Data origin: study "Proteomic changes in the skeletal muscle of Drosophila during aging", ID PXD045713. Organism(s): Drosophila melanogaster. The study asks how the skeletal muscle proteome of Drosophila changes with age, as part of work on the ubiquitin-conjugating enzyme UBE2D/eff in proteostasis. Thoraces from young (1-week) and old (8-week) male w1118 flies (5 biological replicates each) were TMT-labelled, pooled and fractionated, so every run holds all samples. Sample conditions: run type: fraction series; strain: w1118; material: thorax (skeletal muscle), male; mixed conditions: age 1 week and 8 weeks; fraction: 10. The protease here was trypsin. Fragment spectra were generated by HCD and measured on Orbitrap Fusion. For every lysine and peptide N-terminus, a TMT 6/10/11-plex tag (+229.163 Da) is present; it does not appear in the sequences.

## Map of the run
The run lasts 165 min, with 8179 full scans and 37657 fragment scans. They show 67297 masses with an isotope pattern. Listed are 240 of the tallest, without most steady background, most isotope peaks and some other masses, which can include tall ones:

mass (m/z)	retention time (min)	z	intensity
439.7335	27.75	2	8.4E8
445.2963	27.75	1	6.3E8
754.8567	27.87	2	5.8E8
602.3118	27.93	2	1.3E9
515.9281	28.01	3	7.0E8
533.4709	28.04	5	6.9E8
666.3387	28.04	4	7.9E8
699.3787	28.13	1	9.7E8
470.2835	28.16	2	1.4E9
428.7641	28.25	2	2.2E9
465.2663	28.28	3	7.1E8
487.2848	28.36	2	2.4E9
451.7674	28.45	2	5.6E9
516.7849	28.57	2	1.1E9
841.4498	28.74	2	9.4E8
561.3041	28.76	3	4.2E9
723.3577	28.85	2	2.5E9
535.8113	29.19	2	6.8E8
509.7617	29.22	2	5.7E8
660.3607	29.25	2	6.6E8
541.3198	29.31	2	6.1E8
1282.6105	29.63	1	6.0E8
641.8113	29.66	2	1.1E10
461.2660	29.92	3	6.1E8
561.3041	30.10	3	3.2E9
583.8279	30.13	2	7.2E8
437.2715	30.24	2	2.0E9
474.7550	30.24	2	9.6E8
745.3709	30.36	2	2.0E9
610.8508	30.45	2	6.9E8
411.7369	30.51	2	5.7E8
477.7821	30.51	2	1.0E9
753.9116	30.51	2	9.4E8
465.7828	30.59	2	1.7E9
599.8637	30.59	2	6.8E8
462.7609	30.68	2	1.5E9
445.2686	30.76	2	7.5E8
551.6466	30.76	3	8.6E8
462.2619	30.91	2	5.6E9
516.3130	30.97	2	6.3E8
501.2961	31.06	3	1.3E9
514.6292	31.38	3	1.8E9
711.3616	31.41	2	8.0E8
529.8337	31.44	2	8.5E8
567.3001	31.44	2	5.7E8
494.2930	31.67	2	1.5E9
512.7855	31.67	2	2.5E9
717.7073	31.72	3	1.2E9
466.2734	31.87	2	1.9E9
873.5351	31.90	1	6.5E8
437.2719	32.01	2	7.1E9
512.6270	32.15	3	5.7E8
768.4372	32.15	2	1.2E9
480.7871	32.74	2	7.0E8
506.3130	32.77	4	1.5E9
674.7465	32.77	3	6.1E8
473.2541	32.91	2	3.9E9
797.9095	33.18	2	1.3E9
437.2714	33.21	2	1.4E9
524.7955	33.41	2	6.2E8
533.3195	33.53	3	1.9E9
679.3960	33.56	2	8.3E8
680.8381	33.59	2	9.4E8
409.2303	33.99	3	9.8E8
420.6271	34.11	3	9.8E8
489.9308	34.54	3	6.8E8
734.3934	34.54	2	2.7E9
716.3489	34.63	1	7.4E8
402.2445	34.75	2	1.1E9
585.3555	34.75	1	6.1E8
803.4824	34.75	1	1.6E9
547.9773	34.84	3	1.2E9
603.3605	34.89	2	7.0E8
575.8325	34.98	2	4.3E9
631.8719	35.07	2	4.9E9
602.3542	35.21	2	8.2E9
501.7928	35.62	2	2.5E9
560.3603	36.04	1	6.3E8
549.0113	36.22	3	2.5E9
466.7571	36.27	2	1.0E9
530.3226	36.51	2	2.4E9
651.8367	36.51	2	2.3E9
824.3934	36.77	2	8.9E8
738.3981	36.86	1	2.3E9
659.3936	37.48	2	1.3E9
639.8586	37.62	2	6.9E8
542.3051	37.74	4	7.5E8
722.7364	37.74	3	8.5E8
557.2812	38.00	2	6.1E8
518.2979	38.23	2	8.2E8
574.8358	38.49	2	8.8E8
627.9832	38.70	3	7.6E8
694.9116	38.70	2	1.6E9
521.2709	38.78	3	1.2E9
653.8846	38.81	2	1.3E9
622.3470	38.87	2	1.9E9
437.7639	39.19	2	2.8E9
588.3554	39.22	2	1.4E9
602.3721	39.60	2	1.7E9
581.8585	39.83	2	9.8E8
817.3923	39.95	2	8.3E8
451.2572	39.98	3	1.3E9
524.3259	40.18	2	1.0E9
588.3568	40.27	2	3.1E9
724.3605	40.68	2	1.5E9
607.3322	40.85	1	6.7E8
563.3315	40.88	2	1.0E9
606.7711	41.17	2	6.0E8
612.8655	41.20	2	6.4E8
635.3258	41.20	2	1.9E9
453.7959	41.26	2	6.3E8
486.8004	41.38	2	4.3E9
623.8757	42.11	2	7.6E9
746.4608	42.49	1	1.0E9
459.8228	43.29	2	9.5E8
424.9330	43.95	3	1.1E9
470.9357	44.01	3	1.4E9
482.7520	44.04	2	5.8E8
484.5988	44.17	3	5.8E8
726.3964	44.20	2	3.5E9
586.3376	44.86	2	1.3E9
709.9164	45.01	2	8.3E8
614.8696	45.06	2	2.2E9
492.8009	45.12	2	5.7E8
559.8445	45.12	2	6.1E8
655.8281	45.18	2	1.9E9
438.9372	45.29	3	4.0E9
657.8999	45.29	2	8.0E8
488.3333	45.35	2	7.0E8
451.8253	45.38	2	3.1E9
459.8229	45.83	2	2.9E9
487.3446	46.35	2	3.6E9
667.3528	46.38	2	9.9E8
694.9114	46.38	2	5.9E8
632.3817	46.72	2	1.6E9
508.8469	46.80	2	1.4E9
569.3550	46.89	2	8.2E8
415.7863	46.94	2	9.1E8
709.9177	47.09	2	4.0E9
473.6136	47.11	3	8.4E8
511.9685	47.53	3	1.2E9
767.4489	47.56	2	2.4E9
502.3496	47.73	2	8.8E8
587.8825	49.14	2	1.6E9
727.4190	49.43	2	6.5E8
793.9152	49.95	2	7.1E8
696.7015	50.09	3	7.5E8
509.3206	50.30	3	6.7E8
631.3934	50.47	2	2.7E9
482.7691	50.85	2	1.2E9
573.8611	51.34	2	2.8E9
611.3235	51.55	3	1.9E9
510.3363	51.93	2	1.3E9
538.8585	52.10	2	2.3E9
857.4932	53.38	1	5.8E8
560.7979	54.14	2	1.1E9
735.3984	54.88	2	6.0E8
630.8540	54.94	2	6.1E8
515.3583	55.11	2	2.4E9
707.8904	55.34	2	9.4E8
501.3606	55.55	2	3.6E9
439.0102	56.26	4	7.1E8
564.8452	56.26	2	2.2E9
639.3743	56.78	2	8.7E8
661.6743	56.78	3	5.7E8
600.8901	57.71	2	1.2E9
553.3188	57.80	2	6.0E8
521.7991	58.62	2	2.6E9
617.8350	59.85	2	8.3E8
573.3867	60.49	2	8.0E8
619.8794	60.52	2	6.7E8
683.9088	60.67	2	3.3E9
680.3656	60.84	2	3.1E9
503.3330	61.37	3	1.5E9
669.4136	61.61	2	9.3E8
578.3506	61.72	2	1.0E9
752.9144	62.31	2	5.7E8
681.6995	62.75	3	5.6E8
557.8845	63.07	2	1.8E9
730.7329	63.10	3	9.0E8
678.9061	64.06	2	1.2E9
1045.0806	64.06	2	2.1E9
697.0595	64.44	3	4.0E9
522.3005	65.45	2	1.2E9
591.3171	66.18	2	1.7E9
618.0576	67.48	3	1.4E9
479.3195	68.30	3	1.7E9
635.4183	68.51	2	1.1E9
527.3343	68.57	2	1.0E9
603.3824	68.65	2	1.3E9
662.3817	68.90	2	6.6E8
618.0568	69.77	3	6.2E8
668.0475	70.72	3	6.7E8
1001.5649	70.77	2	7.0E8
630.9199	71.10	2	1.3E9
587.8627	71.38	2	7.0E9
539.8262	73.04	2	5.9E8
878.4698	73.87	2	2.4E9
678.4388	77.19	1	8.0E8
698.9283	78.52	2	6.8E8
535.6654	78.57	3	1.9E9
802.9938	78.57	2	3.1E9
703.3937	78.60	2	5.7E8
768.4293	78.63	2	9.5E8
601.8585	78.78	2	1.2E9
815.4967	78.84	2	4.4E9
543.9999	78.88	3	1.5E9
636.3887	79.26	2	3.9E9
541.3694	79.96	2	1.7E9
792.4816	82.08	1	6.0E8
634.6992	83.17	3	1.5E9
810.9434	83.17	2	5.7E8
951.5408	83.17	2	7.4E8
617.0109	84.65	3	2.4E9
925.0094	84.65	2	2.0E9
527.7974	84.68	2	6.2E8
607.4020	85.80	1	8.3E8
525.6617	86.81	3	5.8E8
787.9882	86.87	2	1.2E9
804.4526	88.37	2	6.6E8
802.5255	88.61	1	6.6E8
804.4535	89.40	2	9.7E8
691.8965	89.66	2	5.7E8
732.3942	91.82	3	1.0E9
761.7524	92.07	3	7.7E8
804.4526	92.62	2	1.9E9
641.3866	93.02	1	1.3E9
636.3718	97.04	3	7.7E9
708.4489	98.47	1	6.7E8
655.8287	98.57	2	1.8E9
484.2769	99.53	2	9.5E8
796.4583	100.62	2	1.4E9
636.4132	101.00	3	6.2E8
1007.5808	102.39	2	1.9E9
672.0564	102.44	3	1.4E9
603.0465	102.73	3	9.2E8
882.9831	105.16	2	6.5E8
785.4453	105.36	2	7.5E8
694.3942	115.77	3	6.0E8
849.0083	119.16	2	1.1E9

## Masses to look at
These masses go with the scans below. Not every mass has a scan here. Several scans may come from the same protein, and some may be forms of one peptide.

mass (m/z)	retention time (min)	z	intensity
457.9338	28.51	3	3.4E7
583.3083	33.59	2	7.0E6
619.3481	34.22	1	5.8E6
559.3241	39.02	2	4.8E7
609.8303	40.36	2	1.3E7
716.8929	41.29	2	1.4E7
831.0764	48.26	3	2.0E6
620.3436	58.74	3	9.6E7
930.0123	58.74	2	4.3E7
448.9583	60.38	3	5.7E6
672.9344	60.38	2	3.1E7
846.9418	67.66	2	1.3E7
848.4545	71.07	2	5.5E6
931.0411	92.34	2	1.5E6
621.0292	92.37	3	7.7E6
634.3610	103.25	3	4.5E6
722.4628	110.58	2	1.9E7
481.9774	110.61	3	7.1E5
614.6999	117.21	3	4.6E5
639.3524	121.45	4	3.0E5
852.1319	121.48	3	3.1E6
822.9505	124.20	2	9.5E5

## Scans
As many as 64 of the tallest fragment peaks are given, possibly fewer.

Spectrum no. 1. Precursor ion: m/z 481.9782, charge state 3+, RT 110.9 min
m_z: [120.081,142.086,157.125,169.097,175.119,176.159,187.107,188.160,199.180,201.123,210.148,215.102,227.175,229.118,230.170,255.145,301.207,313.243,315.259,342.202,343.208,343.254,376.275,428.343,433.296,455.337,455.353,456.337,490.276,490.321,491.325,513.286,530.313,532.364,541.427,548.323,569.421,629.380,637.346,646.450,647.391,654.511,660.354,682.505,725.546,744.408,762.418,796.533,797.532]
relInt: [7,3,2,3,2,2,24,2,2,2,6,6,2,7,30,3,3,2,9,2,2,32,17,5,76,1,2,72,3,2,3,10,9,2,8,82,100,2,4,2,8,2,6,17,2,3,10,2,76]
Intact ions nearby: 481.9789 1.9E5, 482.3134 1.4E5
What each peak is: y1 +K (376.275), y2 +G (433.296), y3 +D (548.323), y4 +V (647.391), y5 +D (762.418), b1 +L (343.254), b2 +L (456.337), b3 +L (569.421), b4 +I (682.505), b5 +D (797.532), y3-H2O (530.313), y4-H2O (629.380), y5-H2O (744.408), a1 (315.259), a2 (428.343), a3 (541.427), a4 (654.511), internal-DV-CO (187.107), internal-LL-CO (199.180), internal-ID-CO (201.123), internal-DV (215.102), internal-LL (227.175), internal-ID (229.118), internal-LID (342.202), intact tag (230.170)
Leading candidate: LLLIDVDGK (confidence 0.99)
From: GH04176p (Sip1, Q7K5M6)

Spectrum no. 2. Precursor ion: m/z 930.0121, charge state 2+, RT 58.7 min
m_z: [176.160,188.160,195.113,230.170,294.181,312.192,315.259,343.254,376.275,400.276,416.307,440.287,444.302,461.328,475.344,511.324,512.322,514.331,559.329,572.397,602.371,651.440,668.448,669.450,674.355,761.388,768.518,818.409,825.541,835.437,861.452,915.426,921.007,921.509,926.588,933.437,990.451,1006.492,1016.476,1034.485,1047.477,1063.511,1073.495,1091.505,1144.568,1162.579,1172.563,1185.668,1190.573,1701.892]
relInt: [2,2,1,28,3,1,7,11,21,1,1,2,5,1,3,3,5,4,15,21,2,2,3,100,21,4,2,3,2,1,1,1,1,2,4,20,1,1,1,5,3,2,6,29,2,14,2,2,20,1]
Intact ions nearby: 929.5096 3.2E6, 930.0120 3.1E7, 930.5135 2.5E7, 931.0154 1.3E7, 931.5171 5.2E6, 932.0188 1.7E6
What each peak is: y1 +K (376.275), y2 +V (475.344), y3 +P (572.397), y4 +P (669.450), y5 +V (768.518), y6 +G (825.541), y7 +T (926.588), y10 +SGD (1185.668), b1 +L (343.254), b2 +T (444.302), b3 +D (559.329), b4 +D (674.355), b5 +S (761.388), b6 +G (818.409), b7 +D (933.437), b8 +T (1034.485), b9 +G (1091.505), b10 +V (1190.573), y4-H2O (651.440), b7-H2O (915.426), b8-H2O (1016.476), b9-H2O (1073.495), b10-H2O (1172.563), a1 (315.259), a2 (416.307), a8 (1006.492), a9 (1063.511), a10 (1162.579), precursor-H2O++ (921.007), internal-PP (195.113), internal-VPP (294.181), intact tag (230.170), precursor-H2O++ M+1 (921.509)
Leading candidate: LTDDSGDTGVPPVK (confidence 0.99)
From: Imaginal disk growth factor 6 (Idgf6, Q23997)

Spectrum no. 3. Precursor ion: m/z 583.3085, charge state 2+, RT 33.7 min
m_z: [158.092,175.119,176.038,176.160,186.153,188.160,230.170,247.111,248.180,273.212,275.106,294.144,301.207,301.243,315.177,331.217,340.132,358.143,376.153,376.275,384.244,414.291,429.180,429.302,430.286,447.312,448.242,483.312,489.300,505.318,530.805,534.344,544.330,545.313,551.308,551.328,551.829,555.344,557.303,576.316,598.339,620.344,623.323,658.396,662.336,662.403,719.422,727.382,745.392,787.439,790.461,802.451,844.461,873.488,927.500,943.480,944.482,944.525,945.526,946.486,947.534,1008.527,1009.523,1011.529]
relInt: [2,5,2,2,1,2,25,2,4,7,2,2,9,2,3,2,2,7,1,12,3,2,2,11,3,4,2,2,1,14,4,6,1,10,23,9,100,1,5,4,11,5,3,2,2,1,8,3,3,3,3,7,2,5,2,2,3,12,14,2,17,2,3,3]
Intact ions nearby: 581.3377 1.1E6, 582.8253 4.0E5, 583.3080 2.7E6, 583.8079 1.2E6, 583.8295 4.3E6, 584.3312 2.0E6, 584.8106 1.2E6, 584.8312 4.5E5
What each peak is: y1 +R (175.119), b1 +T (331.217), b2 +V (430.286), b3 +D (545.313), b4 +I (658.396), b5 +E (787.439), b6 +G (844.461), y1-NH3 (158.092), y3-CH4SO (315.177), y5-CH4SO (557.303), b7-CH4SO (927.500), precursor-CH4SO++ (551.308), intact tag (230.170)
Leading candidate: TVDIEGM[+15.9949]R (confidence 0.90)
From: LD21953p (Rab35, Q9W5X0)

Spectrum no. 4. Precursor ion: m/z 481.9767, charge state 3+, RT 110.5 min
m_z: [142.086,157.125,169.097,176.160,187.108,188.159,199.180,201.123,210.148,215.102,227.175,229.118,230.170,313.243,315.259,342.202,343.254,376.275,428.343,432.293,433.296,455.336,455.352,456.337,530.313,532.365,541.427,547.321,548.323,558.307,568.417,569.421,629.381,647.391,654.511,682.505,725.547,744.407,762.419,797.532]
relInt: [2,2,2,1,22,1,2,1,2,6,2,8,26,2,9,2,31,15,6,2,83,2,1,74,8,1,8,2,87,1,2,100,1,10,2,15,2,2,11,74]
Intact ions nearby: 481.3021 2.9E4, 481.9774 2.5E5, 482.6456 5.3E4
The same precursor as scan 1 and at about the same time. The peaks in common include that scan's b3, b4, b5, y1, y2, y3, y4 and y5.
What each peak is: y1 +K (376.275), y2 +G (433.296), y3 +D (548.323), y4 +V (647.391), y5 +D (762.419), b1 +L (343.254), b2 +L (456.337), b3 +L (569.421), b4 +I (682.505), b5 +D (797.532), y3-H2O (530.313), y4-H2O (629.381), y5-H2O (744.407), a1 (315.259), a2 (428.343), a3 (541.427), a4 (654.511), internal-DV-CO (187.108), internal-LL-CO (199.180), internal-ID-CO (201.123), internal-DV (215.102), internal-LL (227.175), internal-ID (229.118), internal-LID (342.202), intact tag (230.170)
Leading candidate: LLLIDVDGK (confidence 0.99)
From: GH04176p (Sip1, Q7K5M6)

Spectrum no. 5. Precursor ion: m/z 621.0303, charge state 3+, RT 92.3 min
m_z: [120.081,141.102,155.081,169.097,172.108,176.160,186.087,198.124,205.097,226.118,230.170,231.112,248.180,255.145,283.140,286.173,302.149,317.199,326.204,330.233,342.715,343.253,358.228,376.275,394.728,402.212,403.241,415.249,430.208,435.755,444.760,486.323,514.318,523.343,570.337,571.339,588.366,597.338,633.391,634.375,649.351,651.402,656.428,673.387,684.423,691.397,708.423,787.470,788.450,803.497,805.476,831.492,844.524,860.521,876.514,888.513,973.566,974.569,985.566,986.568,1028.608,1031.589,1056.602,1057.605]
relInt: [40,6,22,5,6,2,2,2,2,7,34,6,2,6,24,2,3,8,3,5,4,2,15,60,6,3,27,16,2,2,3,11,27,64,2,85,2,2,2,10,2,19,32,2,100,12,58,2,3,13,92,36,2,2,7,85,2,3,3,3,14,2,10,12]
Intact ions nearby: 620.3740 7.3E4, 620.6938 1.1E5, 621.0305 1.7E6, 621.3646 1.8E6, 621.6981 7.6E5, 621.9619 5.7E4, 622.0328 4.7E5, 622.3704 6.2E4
What each peak is: y1 +K (376.275), y2 +F (523.343), y3 +Q (651.402), y3++ (326.204), y4 +G (708.423), y5 +P (805.476), y5++ (403.241), y6 +A (876.514), y7 +P (973.566), b1 +Q (358.228), b2 +G (415.249), b3 +V (514.318), b4 +G (571.339), b5 +L (684.423), b6 +F (831.492), b7 +G (888.513), b8 +P (985.566), b9 +A (1056.602), y3-H2O (633.391), y3-NH3 (634.375), y4-NH3 (691.397), y5-NH3 (788.450), y5-NH3++ (394.728), a1 (330.233), a3 (486.323), a5 (656.428), a6 (803.497), a7 (860.521), a9 (1028.608), internal-PA-CO (141.102), internal-GP (155.081), internal-PA (169.097), internal-GQ (186.087), internal-FG (205.097), internal-GPA (226.118), internal-PGQ (283.140), internal-FGP (302.149), internal-PGQF (430.208), immonium F (120.081), intact tag (230.170), b8 M+1 (986.568), b9 M+1 (1057.605)
Leading candidate: QGVGLFGPAPGQFK (confidence 0.99)
From: Calcium load-activated calcium channel (anon-37B-2, Q9VJ11)

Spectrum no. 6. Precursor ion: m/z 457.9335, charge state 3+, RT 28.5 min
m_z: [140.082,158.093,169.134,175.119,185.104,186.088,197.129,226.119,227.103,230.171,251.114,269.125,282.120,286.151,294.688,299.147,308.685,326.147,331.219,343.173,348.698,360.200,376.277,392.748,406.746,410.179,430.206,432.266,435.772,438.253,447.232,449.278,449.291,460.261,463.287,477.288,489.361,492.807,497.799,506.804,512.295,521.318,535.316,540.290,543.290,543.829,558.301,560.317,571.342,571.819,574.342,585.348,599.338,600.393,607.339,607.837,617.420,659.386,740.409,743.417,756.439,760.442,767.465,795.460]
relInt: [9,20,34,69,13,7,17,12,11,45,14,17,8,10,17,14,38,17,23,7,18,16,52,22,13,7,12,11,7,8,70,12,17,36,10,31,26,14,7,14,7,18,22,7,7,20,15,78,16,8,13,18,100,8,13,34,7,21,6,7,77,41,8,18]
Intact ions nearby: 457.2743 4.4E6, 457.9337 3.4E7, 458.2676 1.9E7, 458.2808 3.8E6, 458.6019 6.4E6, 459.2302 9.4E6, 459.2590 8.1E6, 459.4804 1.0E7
What each peak is: y1 +R (175.119), y3 +GQ (360.200), y4 +S (447.232), y5 +L (560.317), y6 +V (659.386), y7 +P (756.439), b1 +T (331.219), b2 +E (460.261), b3++ +R (308.685), b5++ +PV (406.746), b6++ +L (463.287), b7++ +S (506.804), b8++ +G (535.316), y1-NH3 (158.093), y2-NH3 (286.151), y3-NH3 (343.173), y4-NH3 (430.206), y5-NH3 (543.290), y9-H2O++ (512.295), b4-NH3++ (348.698), b5-NH3 (795.460), b7-H2O++ (497.799), a2 (432.266), internal-PV-CO (169.134), internal-GQ (186.088), internal-PV (197.129), intact tag (230.171)
Leading candidate: TERPVLSGQR (confidence 0.99)
From: Protein krasavietz (kra, Q9VNE2)

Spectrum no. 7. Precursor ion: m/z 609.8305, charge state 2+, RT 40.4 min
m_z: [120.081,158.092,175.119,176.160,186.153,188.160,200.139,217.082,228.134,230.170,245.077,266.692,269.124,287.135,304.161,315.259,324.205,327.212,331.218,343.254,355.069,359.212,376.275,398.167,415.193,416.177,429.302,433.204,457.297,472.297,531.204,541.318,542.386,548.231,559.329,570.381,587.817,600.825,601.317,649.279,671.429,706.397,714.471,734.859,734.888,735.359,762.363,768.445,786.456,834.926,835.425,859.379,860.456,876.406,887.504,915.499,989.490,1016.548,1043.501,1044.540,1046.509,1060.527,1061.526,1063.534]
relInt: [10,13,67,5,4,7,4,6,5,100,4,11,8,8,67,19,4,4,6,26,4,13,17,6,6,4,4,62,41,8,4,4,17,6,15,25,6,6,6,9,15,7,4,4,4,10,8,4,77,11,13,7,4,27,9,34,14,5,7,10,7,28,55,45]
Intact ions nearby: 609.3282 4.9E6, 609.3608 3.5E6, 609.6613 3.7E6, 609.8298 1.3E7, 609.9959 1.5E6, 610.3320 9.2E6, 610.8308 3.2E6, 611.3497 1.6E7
What each peak is: y1 +R (175.119), y2 +E (304.161), y3 +E (433.204), y4 +D (548.231), y5 +T (649.279), y6 +I (762.363), y7 +N (876.406), b1 +L (343.254), b2 +N (457.297), b3 +I (570.381), b4 +T (671.429), b5 +D (786.456), b6 +E (915.499), b7 +E (1044.540), y1-NH3 (158.092), y2-NH3 (287.135), y3-H2O (415.193), y3-NH3 (416.177), y4-NH3 (531.204), y7-NH3 (859.379), b5-H2O (768.445), a1 (315.259), a2 (429.302), a3 (542.386), a6 (887.504), a7 (1016.548), precursor-H2O++ (600.825), precursor-NH3++ (601.317), internal-NI-CO (200.139), internal-TD (217.082), internal-NI (228.134), internal-DE (245.077), intact tag (230.170)
Leading candidate: LNITDEER (confidence 0.99)
From: E3 ubiquitin-protein ligase parkin (park, Q7KTX7)

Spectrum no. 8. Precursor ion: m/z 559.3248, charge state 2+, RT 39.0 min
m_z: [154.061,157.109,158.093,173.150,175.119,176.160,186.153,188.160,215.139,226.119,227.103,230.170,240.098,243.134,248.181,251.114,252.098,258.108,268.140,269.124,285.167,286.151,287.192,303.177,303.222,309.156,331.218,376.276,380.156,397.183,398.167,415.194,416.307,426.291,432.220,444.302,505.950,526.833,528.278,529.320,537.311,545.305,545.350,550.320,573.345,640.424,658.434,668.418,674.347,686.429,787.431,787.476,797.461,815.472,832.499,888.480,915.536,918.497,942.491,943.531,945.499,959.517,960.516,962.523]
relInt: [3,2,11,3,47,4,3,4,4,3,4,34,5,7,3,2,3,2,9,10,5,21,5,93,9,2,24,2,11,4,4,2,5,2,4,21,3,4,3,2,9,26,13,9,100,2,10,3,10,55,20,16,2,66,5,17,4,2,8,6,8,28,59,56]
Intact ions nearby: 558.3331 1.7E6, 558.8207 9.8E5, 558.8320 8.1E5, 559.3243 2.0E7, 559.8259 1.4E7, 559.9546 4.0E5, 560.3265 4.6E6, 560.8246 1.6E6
What each peak is: y1 +R (175.119), y2 +Q (303.177), y3 +E (432.220), y4 +L (545.305), y5 +E (674.347), y6 +L (787.431), b1 +T (331.218), b2 +L (444.302), b3 +E (573.345), b4 +L (686.429), b5 +E (815.472), b6 +Q (943.531), y1-H2O (157.109), y1-NH3 (158.093), y2-H2O (285.167), y2-NH3 (286.151), y3-NH3 (415.194), y4-NH3 (528.278), b2-H2O (426.291), b4-H2O (668.418), b5-H2O (797.461), a1 (303.222), a2 (416.307), a3 (545.350), a4 (658.434), a5 (787.476), a6 (915.536), precursor-H2O++ (550.320), internal-LE-CO (215.139), internal-EQ-H2O (240.098), internal-LE (243.134), internal-EQ (258.108), intact tag (230.170)
Leading candidate: TLELEQR (confidence 0.95)
From: Karst, isoform E (kst, A8JNJ6)

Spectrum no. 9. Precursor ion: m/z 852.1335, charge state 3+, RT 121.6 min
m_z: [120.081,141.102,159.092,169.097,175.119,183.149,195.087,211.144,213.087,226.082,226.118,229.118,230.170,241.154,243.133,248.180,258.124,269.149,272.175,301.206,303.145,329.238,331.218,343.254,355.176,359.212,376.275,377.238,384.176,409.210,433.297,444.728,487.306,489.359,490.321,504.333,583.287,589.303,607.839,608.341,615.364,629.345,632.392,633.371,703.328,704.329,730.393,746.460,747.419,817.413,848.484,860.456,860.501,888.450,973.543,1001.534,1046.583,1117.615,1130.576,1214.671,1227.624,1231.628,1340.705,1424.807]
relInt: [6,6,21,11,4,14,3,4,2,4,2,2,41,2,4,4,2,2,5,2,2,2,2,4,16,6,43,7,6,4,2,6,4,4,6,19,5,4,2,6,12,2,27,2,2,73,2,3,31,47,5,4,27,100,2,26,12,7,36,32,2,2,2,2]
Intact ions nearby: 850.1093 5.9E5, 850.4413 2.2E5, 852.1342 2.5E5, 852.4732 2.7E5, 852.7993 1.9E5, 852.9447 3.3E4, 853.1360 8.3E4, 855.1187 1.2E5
What each peak is: y1 +K (376.275), y2 +Q (504.333), y3 +Q (632.392), y4 +D (747.419), y5 +L (860.501), y6 +W (1046.583), y7 +A (1117.615), y8 +P (1214.671), y8++ (607.839), y10 +PI (1424.807), b1 +E (359.212), b3 +TE (589.303), b4 +D (704.329), b5 +I (817.413), b6 +A (888.450), b7 +I (1001.534), b8 +E (1130.576), b9 +P (1227.624), b10 +I (1340.705), y2-NH3 (487.306), y3-NH3 (615.364), y4-NH3 (730.393), a1 (331.218), a6 (860.456), a7 (973.543), internal-PA-CO (141.102), internal-PA (169.097), internal-PI-CO (183.149), internal-PI (211.144), internal-DI (229.118), internal-IE (243.133), internal-AW (258.124), internal-PAW (355.176), internal-PAWLD (583.287), immonium W (159.092), intact tag (230.170)
Leading candidate: ETEDIAIEPIPAWLDQQK (confidence 0.99)
From: Uncharacterized protein, isoform A (Dmel\CG6908, Q9VGJ6)

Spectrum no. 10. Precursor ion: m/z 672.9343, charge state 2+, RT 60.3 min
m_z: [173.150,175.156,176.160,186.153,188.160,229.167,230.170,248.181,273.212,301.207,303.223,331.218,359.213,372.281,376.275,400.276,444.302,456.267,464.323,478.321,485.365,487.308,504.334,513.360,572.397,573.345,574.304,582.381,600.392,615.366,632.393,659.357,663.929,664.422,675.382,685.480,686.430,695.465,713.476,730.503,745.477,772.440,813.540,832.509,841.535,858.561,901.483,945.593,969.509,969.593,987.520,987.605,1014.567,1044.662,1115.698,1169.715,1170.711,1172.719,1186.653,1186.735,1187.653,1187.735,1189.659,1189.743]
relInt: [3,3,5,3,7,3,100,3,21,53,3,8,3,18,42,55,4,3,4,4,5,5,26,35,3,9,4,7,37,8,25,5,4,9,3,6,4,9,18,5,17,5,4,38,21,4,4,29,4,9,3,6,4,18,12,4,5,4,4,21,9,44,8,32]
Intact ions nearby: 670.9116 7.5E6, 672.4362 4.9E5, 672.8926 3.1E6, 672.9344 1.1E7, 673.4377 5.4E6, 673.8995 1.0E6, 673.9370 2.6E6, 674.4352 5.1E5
What each peak is: y1 +K (376.275), y2 +Q (504.334), y3 +Q (632.393), y4 +L (745.477), y5 +S (832.509), y6 +L (945.593), y7 +V (1044.662), b1 +A (301.207), b2 +V (400.276), b3 +L (513.360), b4 +S (600.392), b5 +L (713.476), b6 +Q (841.535), b7 +Q (969.593), y2-NH3 (487.308), y3-NH3 (615.366), b4-H2O (582.381), b5-H2O (695.465), a1 (273.212), a2 (372.281), a3 (485.365), a4 (572.397), a5 (685.480), a6 (813.540), precursor-H2O++ (663.929), precursor-NH3++ (664.422), intact tag (230.170)
Leading candidate: AVLSLQQK (confidence 0.99)
From: Karst, isoform E (kst, A8JNJ6)

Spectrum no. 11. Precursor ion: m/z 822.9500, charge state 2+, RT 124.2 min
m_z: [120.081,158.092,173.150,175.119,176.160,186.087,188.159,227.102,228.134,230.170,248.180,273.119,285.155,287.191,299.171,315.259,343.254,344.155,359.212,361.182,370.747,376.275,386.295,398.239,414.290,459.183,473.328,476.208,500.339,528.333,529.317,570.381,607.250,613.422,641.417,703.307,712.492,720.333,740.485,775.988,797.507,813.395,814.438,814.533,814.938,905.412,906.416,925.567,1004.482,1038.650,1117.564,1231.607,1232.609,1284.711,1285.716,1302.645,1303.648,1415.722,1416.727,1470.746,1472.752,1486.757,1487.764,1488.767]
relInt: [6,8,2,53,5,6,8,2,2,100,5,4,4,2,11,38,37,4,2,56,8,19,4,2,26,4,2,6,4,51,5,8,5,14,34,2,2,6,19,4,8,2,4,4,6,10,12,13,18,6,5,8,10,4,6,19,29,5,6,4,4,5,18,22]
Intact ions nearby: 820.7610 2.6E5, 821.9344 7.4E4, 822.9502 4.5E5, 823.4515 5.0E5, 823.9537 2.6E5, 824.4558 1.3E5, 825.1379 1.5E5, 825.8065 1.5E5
What each peak is: y1 +R (175.119), y3 +AD (361.182), y4 +D (476.208), y5 +M (607.250), y6 +L (720.333), y8 +GQ (905.412), y9 +V (1004.482), y10 +I (1117.564), y11 +N (1231.607), y12 +A (1302.645), b1 +I (343.254), b2 +A (414.290), b3 +N (528.333), b4 +I (641.417), b5 +V (740.485), b6 +G (797.507), b7 +Q (925.567), b8 +L (1038.650), b10 +MD (1284.711), y1-NH3 (158.092), y2-NH3 (273.119), y3-NH3 (344.155), y4-NH3 (459.183), y6-NH3 (703.307), a1 (315.259), a2 (386.295), a3 (500.339), a4 (613.422), a5 (712.492), precursor-NH3++ (814.438), internal-AN (186.087), internal-NI (228.134), internal-VGQ (285.155), internal-ANI (299.171), internal-ANIV (398.239), intact tag (230.170), precursor-NH3++ M+1 (814.938), y8 M+1 (906.416), y11 M+1 (1232.609), b10 M+1 (1285.716), y12 M+1 (1303.648)
Leading candidate: IANIVGQLMDADR (confidence 0.99)
From: Karst, isoform E (kst, A8JNJ6)

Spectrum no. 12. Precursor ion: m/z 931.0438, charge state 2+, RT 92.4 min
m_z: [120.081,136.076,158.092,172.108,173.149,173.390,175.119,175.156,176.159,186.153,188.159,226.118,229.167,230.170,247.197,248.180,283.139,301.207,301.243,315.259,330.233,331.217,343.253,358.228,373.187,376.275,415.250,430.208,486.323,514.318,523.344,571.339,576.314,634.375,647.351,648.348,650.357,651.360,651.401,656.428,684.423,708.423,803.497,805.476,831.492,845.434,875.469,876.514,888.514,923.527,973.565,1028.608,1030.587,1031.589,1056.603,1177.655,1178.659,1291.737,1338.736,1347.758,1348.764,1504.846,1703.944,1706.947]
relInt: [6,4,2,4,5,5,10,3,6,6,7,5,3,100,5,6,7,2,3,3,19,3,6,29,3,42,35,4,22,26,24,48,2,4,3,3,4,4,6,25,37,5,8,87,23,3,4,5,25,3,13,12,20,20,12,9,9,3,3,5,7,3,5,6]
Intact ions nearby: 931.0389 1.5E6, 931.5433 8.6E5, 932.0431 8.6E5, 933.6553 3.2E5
The same neutral mass as scan 5, at another charge and at about the same time. The peaks in common include that scan's b9, y1, y2, y3, y4, y5, y6 and y7.
What each peak is: y1 +K (376.275), y2 +F (523.344), y3 +Q (651.401), y4 +G (708.423), y5 +P (805.476), y6 +A (876.514), y7 +P (973.565), y8 +G (1030.587), y9 +F (1177.655), y11 +GL (1347.758), b1 +Q (358.228), b2 +G (415.250), b3 +V (514.318), b4 +G (571.339), b5 +L (684.423), b6 +F (831.492), b7 +G (888.514), b9 +PA (1056.603), b12 +PGQ (1338.736), y3-NH3 (634.375), a1 (330.233), a3 (486.323), a5 (656.428), a6 (803.497), a9 (1028.608), internal-GPA (226.118), internal-PGQ (283.139), internal-FGPA (373.187), internal-PGQF (430.208), immonium F (120.081), intact tag (230.170), y8 M+1 (1031.589), y9 M+1 (1178.659), y11 M+1 (1348.764)
Leading candidate: QGVGLFGPAPGQFK (confidence 0.99)
From: Calcium load-activated calcium channel (anon-37B-2, Q9VJ11)

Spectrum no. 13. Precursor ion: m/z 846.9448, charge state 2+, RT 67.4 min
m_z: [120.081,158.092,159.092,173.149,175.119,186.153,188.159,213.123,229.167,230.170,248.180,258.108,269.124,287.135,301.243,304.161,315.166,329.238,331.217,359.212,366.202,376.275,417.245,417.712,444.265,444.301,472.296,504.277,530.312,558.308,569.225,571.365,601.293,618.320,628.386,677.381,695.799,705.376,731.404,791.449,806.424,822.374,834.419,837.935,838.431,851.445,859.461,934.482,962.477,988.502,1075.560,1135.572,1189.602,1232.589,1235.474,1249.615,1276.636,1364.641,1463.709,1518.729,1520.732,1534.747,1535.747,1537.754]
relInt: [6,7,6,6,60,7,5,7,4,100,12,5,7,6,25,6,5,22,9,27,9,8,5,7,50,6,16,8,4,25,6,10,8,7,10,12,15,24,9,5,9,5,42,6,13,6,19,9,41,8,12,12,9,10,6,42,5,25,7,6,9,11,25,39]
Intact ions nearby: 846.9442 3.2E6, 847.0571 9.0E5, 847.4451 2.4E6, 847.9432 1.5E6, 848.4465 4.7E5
What each peak is: y1 +R (175.119), y2 +E (304.161), y3 +L (417.245), y4 +S (504.277), y5 +N (618.320), y6 +L (731.404), y6++ (366.202), y7 +Q (859.461), y8 +E (988.502), y9 +F (1135.572), y10 +N (1249.615), y11 +D (1364.641), b1 +V (329.238), b2 +D (444.265), b3 +N (558.308), b4 +F (705.376), b5 +E (834.419), b6 +Q (962.477), b7 +L (1075.560), b8 +N (1189.602), b9 +S (1276.636), y1-NH3 (158.092), y2-NH3 (287.135), y5-NH3 (601.293), y10-NH3 (1232.589), a1 (301.243), a3 (530.312), a4 (677.381), a5 (806.424), a6 (934.482), precursor-H2O++ (837.935), precursor-NH3++ (838.431), internal-EQ (258.108), internal-LNS (315.166), immonium F (120.081), intact tag (230.170)
Leading candidate: VDNFEQLNSLER (confidence 0.99)
From: peptidyl-tRNA hydrolase (Dmel\CG17327, Q9VG06)

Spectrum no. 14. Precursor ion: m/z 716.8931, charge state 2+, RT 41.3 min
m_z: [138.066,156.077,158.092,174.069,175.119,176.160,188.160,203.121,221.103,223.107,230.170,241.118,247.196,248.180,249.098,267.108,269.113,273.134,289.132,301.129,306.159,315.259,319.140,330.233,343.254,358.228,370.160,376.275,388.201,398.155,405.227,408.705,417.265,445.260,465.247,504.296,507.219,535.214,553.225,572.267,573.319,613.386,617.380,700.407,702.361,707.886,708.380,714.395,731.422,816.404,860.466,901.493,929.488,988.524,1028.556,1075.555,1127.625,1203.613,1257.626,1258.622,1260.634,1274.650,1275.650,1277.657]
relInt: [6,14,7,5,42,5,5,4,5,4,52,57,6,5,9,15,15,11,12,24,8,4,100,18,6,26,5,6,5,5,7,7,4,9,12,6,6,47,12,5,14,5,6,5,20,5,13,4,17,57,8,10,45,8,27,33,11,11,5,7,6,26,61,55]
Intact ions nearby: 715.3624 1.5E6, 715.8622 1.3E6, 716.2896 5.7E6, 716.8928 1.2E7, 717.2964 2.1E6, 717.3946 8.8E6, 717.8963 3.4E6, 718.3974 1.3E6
What each peak is: y1 +R (175.119), y2 +M (306.159), y3 +V (405.227), y4 +V (504.296), y5 +L (617.380), y6 +N (731.422), y7 +E (860.466), y8 +Q (988.524), y9 +S (1075.555), b1 +Q (358.228), b2 +S (445.260), b3 +Q (573.319), b4 +E (702.361), b5 +N (816.404), b6 +L (929.488), b7 +V (1028.556), b8 +V (1127.625), y1-NH3 (158.092), y2-NH3 (289.132), y3-NH3 (388.201), y6-NH3 (714.395), a1 (330.233), a2 (417.265), a6 (901.493), precursor-H2O++ (707.886), precursor-NH3++ (708.380), intact tag (230.170)
Leading candidate: QSQENLVVMR (confidence 0.99)
From: Karst, isoform E (kst, A8JNJ6)

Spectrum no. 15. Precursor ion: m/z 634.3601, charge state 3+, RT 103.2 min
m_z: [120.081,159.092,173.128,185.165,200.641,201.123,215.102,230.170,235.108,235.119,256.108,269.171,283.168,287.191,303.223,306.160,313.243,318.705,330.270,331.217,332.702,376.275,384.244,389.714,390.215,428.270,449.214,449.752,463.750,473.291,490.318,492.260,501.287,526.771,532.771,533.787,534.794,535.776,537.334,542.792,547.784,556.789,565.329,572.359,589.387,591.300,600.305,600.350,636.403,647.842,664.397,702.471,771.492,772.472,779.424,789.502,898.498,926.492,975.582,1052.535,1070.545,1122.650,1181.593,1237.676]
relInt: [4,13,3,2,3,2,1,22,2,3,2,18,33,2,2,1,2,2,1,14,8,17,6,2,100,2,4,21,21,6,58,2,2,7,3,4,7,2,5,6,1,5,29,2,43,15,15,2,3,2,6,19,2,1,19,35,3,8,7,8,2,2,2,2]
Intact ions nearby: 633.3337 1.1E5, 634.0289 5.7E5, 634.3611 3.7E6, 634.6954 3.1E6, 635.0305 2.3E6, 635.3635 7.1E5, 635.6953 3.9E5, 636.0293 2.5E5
What each peak is: y1 +K (376.275), y2 +N (490.318), y3 +V (589.387), y4 +L (702.471), y5 +S (789.502), y6 +W (975.582), y7 +F (1122.650), y8 +D (1237.676), b1 +T (331.217), b2 +P (428.270), b3 +H (565.329), b3++ (283.168), b4 +V (664.397), b4++ (332.702), b5 +D (779.424), b5++ (390.215), b6 +F (926.492), b6++ (463.750), b7++ +W (556.789), b8++ +S (600.305), y2-NH3 (473.291), y3-NH3 (572.359), y5-H2O (771.492), y5-NH3 (772.472), b7-H2O++ (547.784), b8-H2O (1181.593), b8-H2O++ (591.300), b9-H2O++ (647.842), a1 (303.223), a3 (537.334), a4 (636.403), a6 (898.498), internal-SL-CO (173.128), internal-SL (201.123), internal-VD (215.102), internal-PH (235.119), internal-PHVD (449.214), immonium F (120.081), immonium W (159.092), intact tag (230.170)
Leading candidate: TPHVDFWSLVNK (confidence 0.99)
From: Serine protease 1 (Jon99Cii, C0HKF7)

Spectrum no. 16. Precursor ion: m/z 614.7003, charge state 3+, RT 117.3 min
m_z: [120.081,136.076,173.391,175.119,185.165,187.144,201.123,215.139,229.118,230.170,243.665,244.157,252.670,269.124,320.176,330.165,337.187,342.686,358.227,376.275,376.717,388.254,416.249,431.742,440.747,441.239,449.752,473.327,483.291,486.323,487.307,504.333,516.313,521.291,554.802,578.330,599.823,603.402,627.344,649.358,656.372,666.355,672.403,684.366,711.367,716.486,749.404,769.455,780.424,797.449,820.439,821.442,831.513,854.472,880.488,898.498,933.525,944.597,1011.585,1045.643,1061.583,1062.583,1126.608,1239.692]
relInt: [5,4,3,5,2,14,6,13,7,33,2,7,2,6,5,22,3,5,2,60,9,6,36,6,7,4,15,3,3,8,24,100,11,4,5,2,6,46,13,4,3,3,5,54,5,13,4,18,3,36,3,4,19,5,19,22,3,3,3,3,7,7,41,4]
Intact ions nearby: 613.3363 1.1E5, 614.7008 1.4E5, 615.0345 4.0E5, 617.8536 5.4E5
What each peak is: y1 +K (376.275), y2 +Q (504.333), y2++ (252.670), y3 +V (603.402), y4 +L (716.486), y5 +D (831.513), y6 +L (944.597), y7 +T (1045.643), b1 +W (416.249), b3 +PN (627.344), b4 +G (684.366), b5 +I (797.449), b6 +T (898.498), b7 +L (1011.585), b8 +D (1126.608), b9 +L (1239.692), y2-H2O (486.323), y2-NH3 (487.307), y2-NH3++ (244.157), b4-H2O (666.355), b5-NH3 (780.424), b6-H2O (880.488), a1 (388.254), a4 (656.372), a5 (769.455), internal-IT-CO (187.144), internal-LD-CO (201.123), internal-IT (215.139), internal-LD (229.118), internal-PNG (269.124), internal-TLD (330.165), intact tag (230.170)
Leading candidate: WPNGITLDLVQK (confidence 0.99)
From: LD11117p (LpR2, Q7YU01)

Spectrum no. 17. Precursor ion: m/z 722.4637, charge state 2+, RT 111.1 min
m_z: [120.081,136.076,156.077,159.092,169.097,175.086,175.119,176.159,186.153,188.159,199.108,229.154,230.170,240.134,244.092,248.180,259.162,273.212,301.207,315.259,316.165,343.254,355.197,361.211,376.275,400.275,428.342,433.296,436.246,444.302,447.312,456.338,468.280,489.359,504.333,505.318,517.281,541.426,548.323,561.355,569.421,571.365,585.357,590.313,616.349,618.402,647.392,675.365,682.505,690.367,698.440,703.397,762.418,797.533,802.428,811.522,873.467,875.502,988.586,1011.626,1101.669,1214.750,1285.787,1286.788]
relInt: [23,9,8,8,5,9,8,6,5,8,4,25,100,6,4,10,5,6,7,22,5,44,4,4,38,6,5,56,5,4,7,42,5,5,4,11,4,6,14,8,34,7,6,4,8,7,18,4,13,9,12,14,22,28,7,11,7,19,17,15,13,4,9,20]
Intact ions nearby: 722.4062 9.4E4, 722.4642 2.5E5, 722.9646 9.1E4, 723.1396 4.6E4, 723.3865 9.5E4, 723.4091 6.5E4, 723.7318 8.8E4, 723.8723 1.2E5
The same neutral mass as scan 1, at another charge and at about the same time. Recurring here: scan 1's b3, b4, b5, y1, y2, y3, y4 and y5.
What each peak is: y1 +K (376.275), y2 +G (433.296), y3 +D (548.323), y4 +V (647.392), y5 +D (762.418), y6 +I (875.502), y7 +L (988.586), y8 +L (1101.669), b1 +L (343.254), b2 +L (456.338), b3 +L (569.421), b4 +I (682.505), b5 +D (797.533), b7 +VD (1011.626), a1 (315.259), a2 (428.342), a3 (541.426), intact tag (230.170)
Leading candidate: LLLIDVDGK (confidence 0.99)
From: GH04176p (Sip1, Q7K5M6)

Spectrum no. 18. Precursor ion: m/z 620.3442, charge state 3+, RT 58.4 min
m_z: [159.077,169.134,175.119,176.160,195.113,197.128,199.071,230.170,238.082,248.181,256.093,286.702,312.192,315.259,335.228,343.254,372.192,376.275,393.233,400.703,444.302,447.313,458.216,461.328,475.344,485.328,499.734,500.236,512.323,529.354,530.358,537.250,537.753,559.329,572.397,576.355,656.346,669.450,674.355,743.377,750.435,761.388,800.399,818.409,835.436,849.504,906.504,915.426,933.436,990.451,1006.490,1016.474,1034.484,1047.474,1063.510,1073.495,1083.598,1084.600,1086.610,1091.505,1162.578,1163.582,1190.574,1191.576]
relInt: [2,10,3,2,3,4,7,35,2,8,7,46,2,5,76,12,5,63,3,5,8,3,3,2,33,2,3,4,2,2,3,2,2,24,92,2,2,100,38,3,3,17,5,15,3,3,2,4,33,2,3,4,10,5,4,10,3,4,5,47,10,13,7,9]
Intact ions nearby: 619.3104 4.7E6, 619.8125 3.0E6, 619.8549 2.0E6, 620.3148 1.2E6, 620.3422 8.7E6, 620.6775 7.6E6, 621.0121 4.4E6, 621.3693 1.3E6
The same neutral mass as scan 2, in a different charge state and at about the same time. The peaks in common include scan 2's b7, b8, b9, b10, y1, y2, y3 and y4.
What each peak is: y1 +K (376.275), y2 +V (475.344), y3 +P (572.397), y3++ (286.702), y4 +P (669.450), y4++ (335.228), b1 +L (343.254), b2 +T (444.302), b3 +D (559.329), b4 +D (674.355), b5 +S (761.388), b6 +G (818.409), b7 +D (933.436), b8 +T (1034.484), b9 +G (1091.505), b10 +V (1190.574), b4-H2O (656.346), b5-H2O (743.377), b6-H2O (800.399), b7-H2O (915.426), b8-H2O (1016.474), b9-H2O (1073.495), a1 (315.259), a8 (1006.490), a9 (1063.510), a10 (1162.578), internal-TG (159.077), internal-VP-CO (169.134), internal-PP (195.113), internal-VP (197.128), intact tag (230.170), a10 M+1 (1163.582), b10 M+1 (1191.576)
Leading candidate: LTDDSGDTGVPPVK (confidence 0.99)
From: Imaginal disk growth factor 6 (Idgf6, Q23997)

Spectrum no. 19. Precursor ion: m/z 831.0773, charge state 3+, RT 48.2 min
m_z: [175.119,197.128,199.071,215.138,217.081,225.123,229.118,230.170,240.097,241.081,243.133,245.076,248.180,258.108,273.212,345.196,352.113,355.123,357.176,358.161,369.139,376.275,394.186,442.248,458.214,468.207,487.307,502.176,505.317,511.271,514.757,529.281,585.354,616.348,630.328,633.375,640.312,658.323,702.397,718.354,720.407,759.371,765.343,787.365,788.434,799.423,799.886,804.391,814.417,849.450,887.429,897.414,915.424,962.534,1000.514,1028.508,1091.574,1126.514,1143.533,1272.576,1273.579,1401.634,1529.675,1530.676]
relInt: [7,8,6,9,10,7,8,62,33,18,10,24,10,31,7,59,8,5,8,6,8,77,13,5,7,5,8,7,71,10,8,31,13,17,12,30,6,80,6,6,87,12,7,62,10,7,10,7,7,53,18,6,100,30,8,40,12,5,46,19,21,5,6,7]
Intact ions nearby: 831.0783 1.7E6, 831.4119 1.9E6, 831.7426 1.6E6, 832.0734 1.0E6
What each peak is: y1 +K (376.275), y2 +E (505.317), y3 +Q (633.375), y4 +S (720.407), y5 +E (849.450), y6 +L (962.534), y7 +E (1091.574), b1 +D (345.196), b2 +P (442.248), b3 +S (529.281), b4 +E (658.323), b5 +E (787.365), b6 +Q (915.424), b7 +L (1028.508), b8 +D (1143.533), b9 +E (1272.576), b11 +QE (1529.675), y2-H2O (487.307), y3-NH3 (616.348), y4-H2O (702.397), b3-H2O (511.271), b4-H2O (640.312), b6-H2O (897.414), b8-NH3 (1126.514), a4 (630.328), a5 (759.371), a6 (887.429), a7 (1000.514), internal-SE-H2O (199.071), internal-EL-CO (215.138), internal-SE (217.081), internal-EL-H2O (225.123), internal-LD (229.118), internal-EQ-H2O (240.097), internal-EL (243.133), internal-DE (245.076), internal-EQ (258.108), internal-QLD (357.176), internal-LDE (358.161), internal-DEQE (502.176), intact tag (230.170), b9 M+1 (1273.579), b11 M+1 (1530.676)
Leading candidate: DPSEEQLDEQELESQEK (confidence 0.99)
From: CG8675-PA (CG8675, B4F5N9)

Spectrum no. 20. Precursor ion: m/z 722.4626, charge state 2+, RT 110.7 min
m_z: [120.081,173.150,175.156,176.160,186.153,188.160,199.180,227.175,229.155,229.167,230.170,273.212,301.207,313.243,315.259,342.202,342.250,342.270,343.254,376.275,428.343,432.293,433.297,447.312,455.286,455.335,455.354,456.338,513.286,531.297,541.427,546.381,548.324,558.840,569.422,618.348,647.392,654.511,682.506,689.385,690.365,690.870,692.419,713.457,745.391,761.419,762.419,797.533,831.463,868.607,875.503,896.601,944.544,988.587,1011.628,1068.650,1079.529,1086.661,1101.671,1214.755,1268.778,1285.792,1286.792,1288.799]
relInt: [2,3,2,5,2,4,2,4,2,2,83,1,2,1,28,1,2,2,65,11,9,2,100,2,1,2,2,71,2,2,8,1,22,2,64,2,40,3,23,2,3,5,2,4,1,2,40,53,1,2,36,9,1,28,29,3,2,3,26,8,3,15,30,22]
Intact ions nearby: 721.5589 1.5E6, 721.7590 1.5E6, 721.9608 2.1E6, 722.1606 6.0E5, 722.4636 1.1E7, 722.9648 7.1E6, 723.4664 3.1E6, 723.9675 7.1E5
The same neutral mass as scan 1, at another charge and at about the same time. The peaks in common include that scan's b3, b4, b5, y1, y2, y3, y4 and y5.
What each peak is: y1 +K (376.275), y2 +G (433.297), y3 +D (548.324), y4 +V (647.392), y5 +D (762.419), y6 +I (875.503), y7 +L (988.587), y8 +L (1101.671), b1 +L (343.254), b2 +L (456.338), b3 +L (569.422), b4 +I (682.506), b5 +D (797.533), b6 +V (896.601), b7 +D (1011.628), b8 +G (1068.650), y3-NH3 (531.297), y5-NH3 (745.391), a1 (315.259), a2 (428.343), a3 (541.427), a4 (654.511), a6 (868.607), precursor-H2O++ (713.457), internal-LL-CO (199.180), internal-LL (227.175), internal-LID (342.202), internal-LLID (455.286), intact tag (230.170)
Leading candidate: LLLIDVDGK (confidence 0.99)
From: GH04176p (Sip1, Q7K5M6)

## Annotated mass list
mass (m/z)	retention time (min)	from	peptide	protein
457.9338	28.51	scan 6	TERPVLSGQR	kra
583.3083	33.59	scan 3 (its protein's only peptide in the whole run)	TVDIEGM[+15.9949]R	Rab35 (rests on one peptide)
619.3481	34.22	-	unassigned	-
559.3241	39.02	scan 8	TLELEQR	kst
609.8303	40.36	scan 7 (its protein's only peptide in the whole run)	LNITDEER	park (rests on one peptide)
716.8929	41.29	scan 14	QSQENLVVMR	kst
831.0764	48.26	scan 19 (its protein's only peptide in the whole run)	DPSEEQLDEQELESQEK	CG8675-PA (B4F5N9) (rests on one peptide)
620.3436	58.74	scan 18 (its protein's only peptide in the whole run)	LTDDSGDTGVPPVK	Idgf6 (rests on one peptide)
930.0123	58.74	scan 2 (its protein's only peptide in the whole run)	LTDDSGDTGVPPVK	Idgf6 (rests on one peptide)
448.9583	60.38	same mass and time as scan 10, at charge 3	AVLSLQQK	kst
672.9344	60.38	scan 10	AVLSLQQK	kst
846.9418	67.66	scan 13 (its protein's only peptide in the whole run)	VDNFEQLNSLER	peptidyl-tRNA hydrolase (Q9VG06) (rests on one peptide)
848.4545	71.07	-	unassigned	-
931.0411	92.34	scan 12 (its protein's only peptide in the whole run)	QGVGLFGPAPGQFK	anon-37B-2 (rests on one peptide)
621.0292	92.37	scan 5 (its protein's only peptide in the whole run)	QGVGLFGPAPGQFK	anon-37B-2 (rests on one peptide)
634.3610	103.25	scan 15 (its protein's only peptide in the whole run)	TPHVDFWSLVNK	Jon99Cii (rests on one peptide)
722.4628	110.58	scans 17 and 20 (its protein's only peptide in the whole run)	LLLIDVDGK	Sip1 (rests on one peptide)
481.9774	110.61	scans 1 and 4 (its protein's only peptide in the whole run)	LLLIDVDGK	Sip1 (rests on one peptide)
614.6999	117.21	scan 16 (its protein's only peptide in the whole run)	WPNGITLDLVQK	LpR2 (rests on one peptide)
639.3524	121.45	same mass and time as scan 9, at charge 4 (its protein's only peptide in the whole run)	ETEDIAIEPIPAWLDQQK	Uncharacterized protein, isoform A (Q9VGJ6) (rests on one peptide)
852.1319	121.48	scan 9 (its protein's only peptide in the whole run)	ETEDIAIEPIPAWLDQQK	Uncharacterized protein, isoform A (Q9VGJ6) (rests on one peptide)
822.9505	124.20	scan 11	IANIVGQLMDADR	kst

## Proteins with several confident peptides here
- Scans 8, 10, 11 and 14: 4 peptides of Karst, isoform E (kst, A8JNJ6). These scans cover residues 315-327, 347-353, 690-697 and 4011-4020 of its 4337 residues.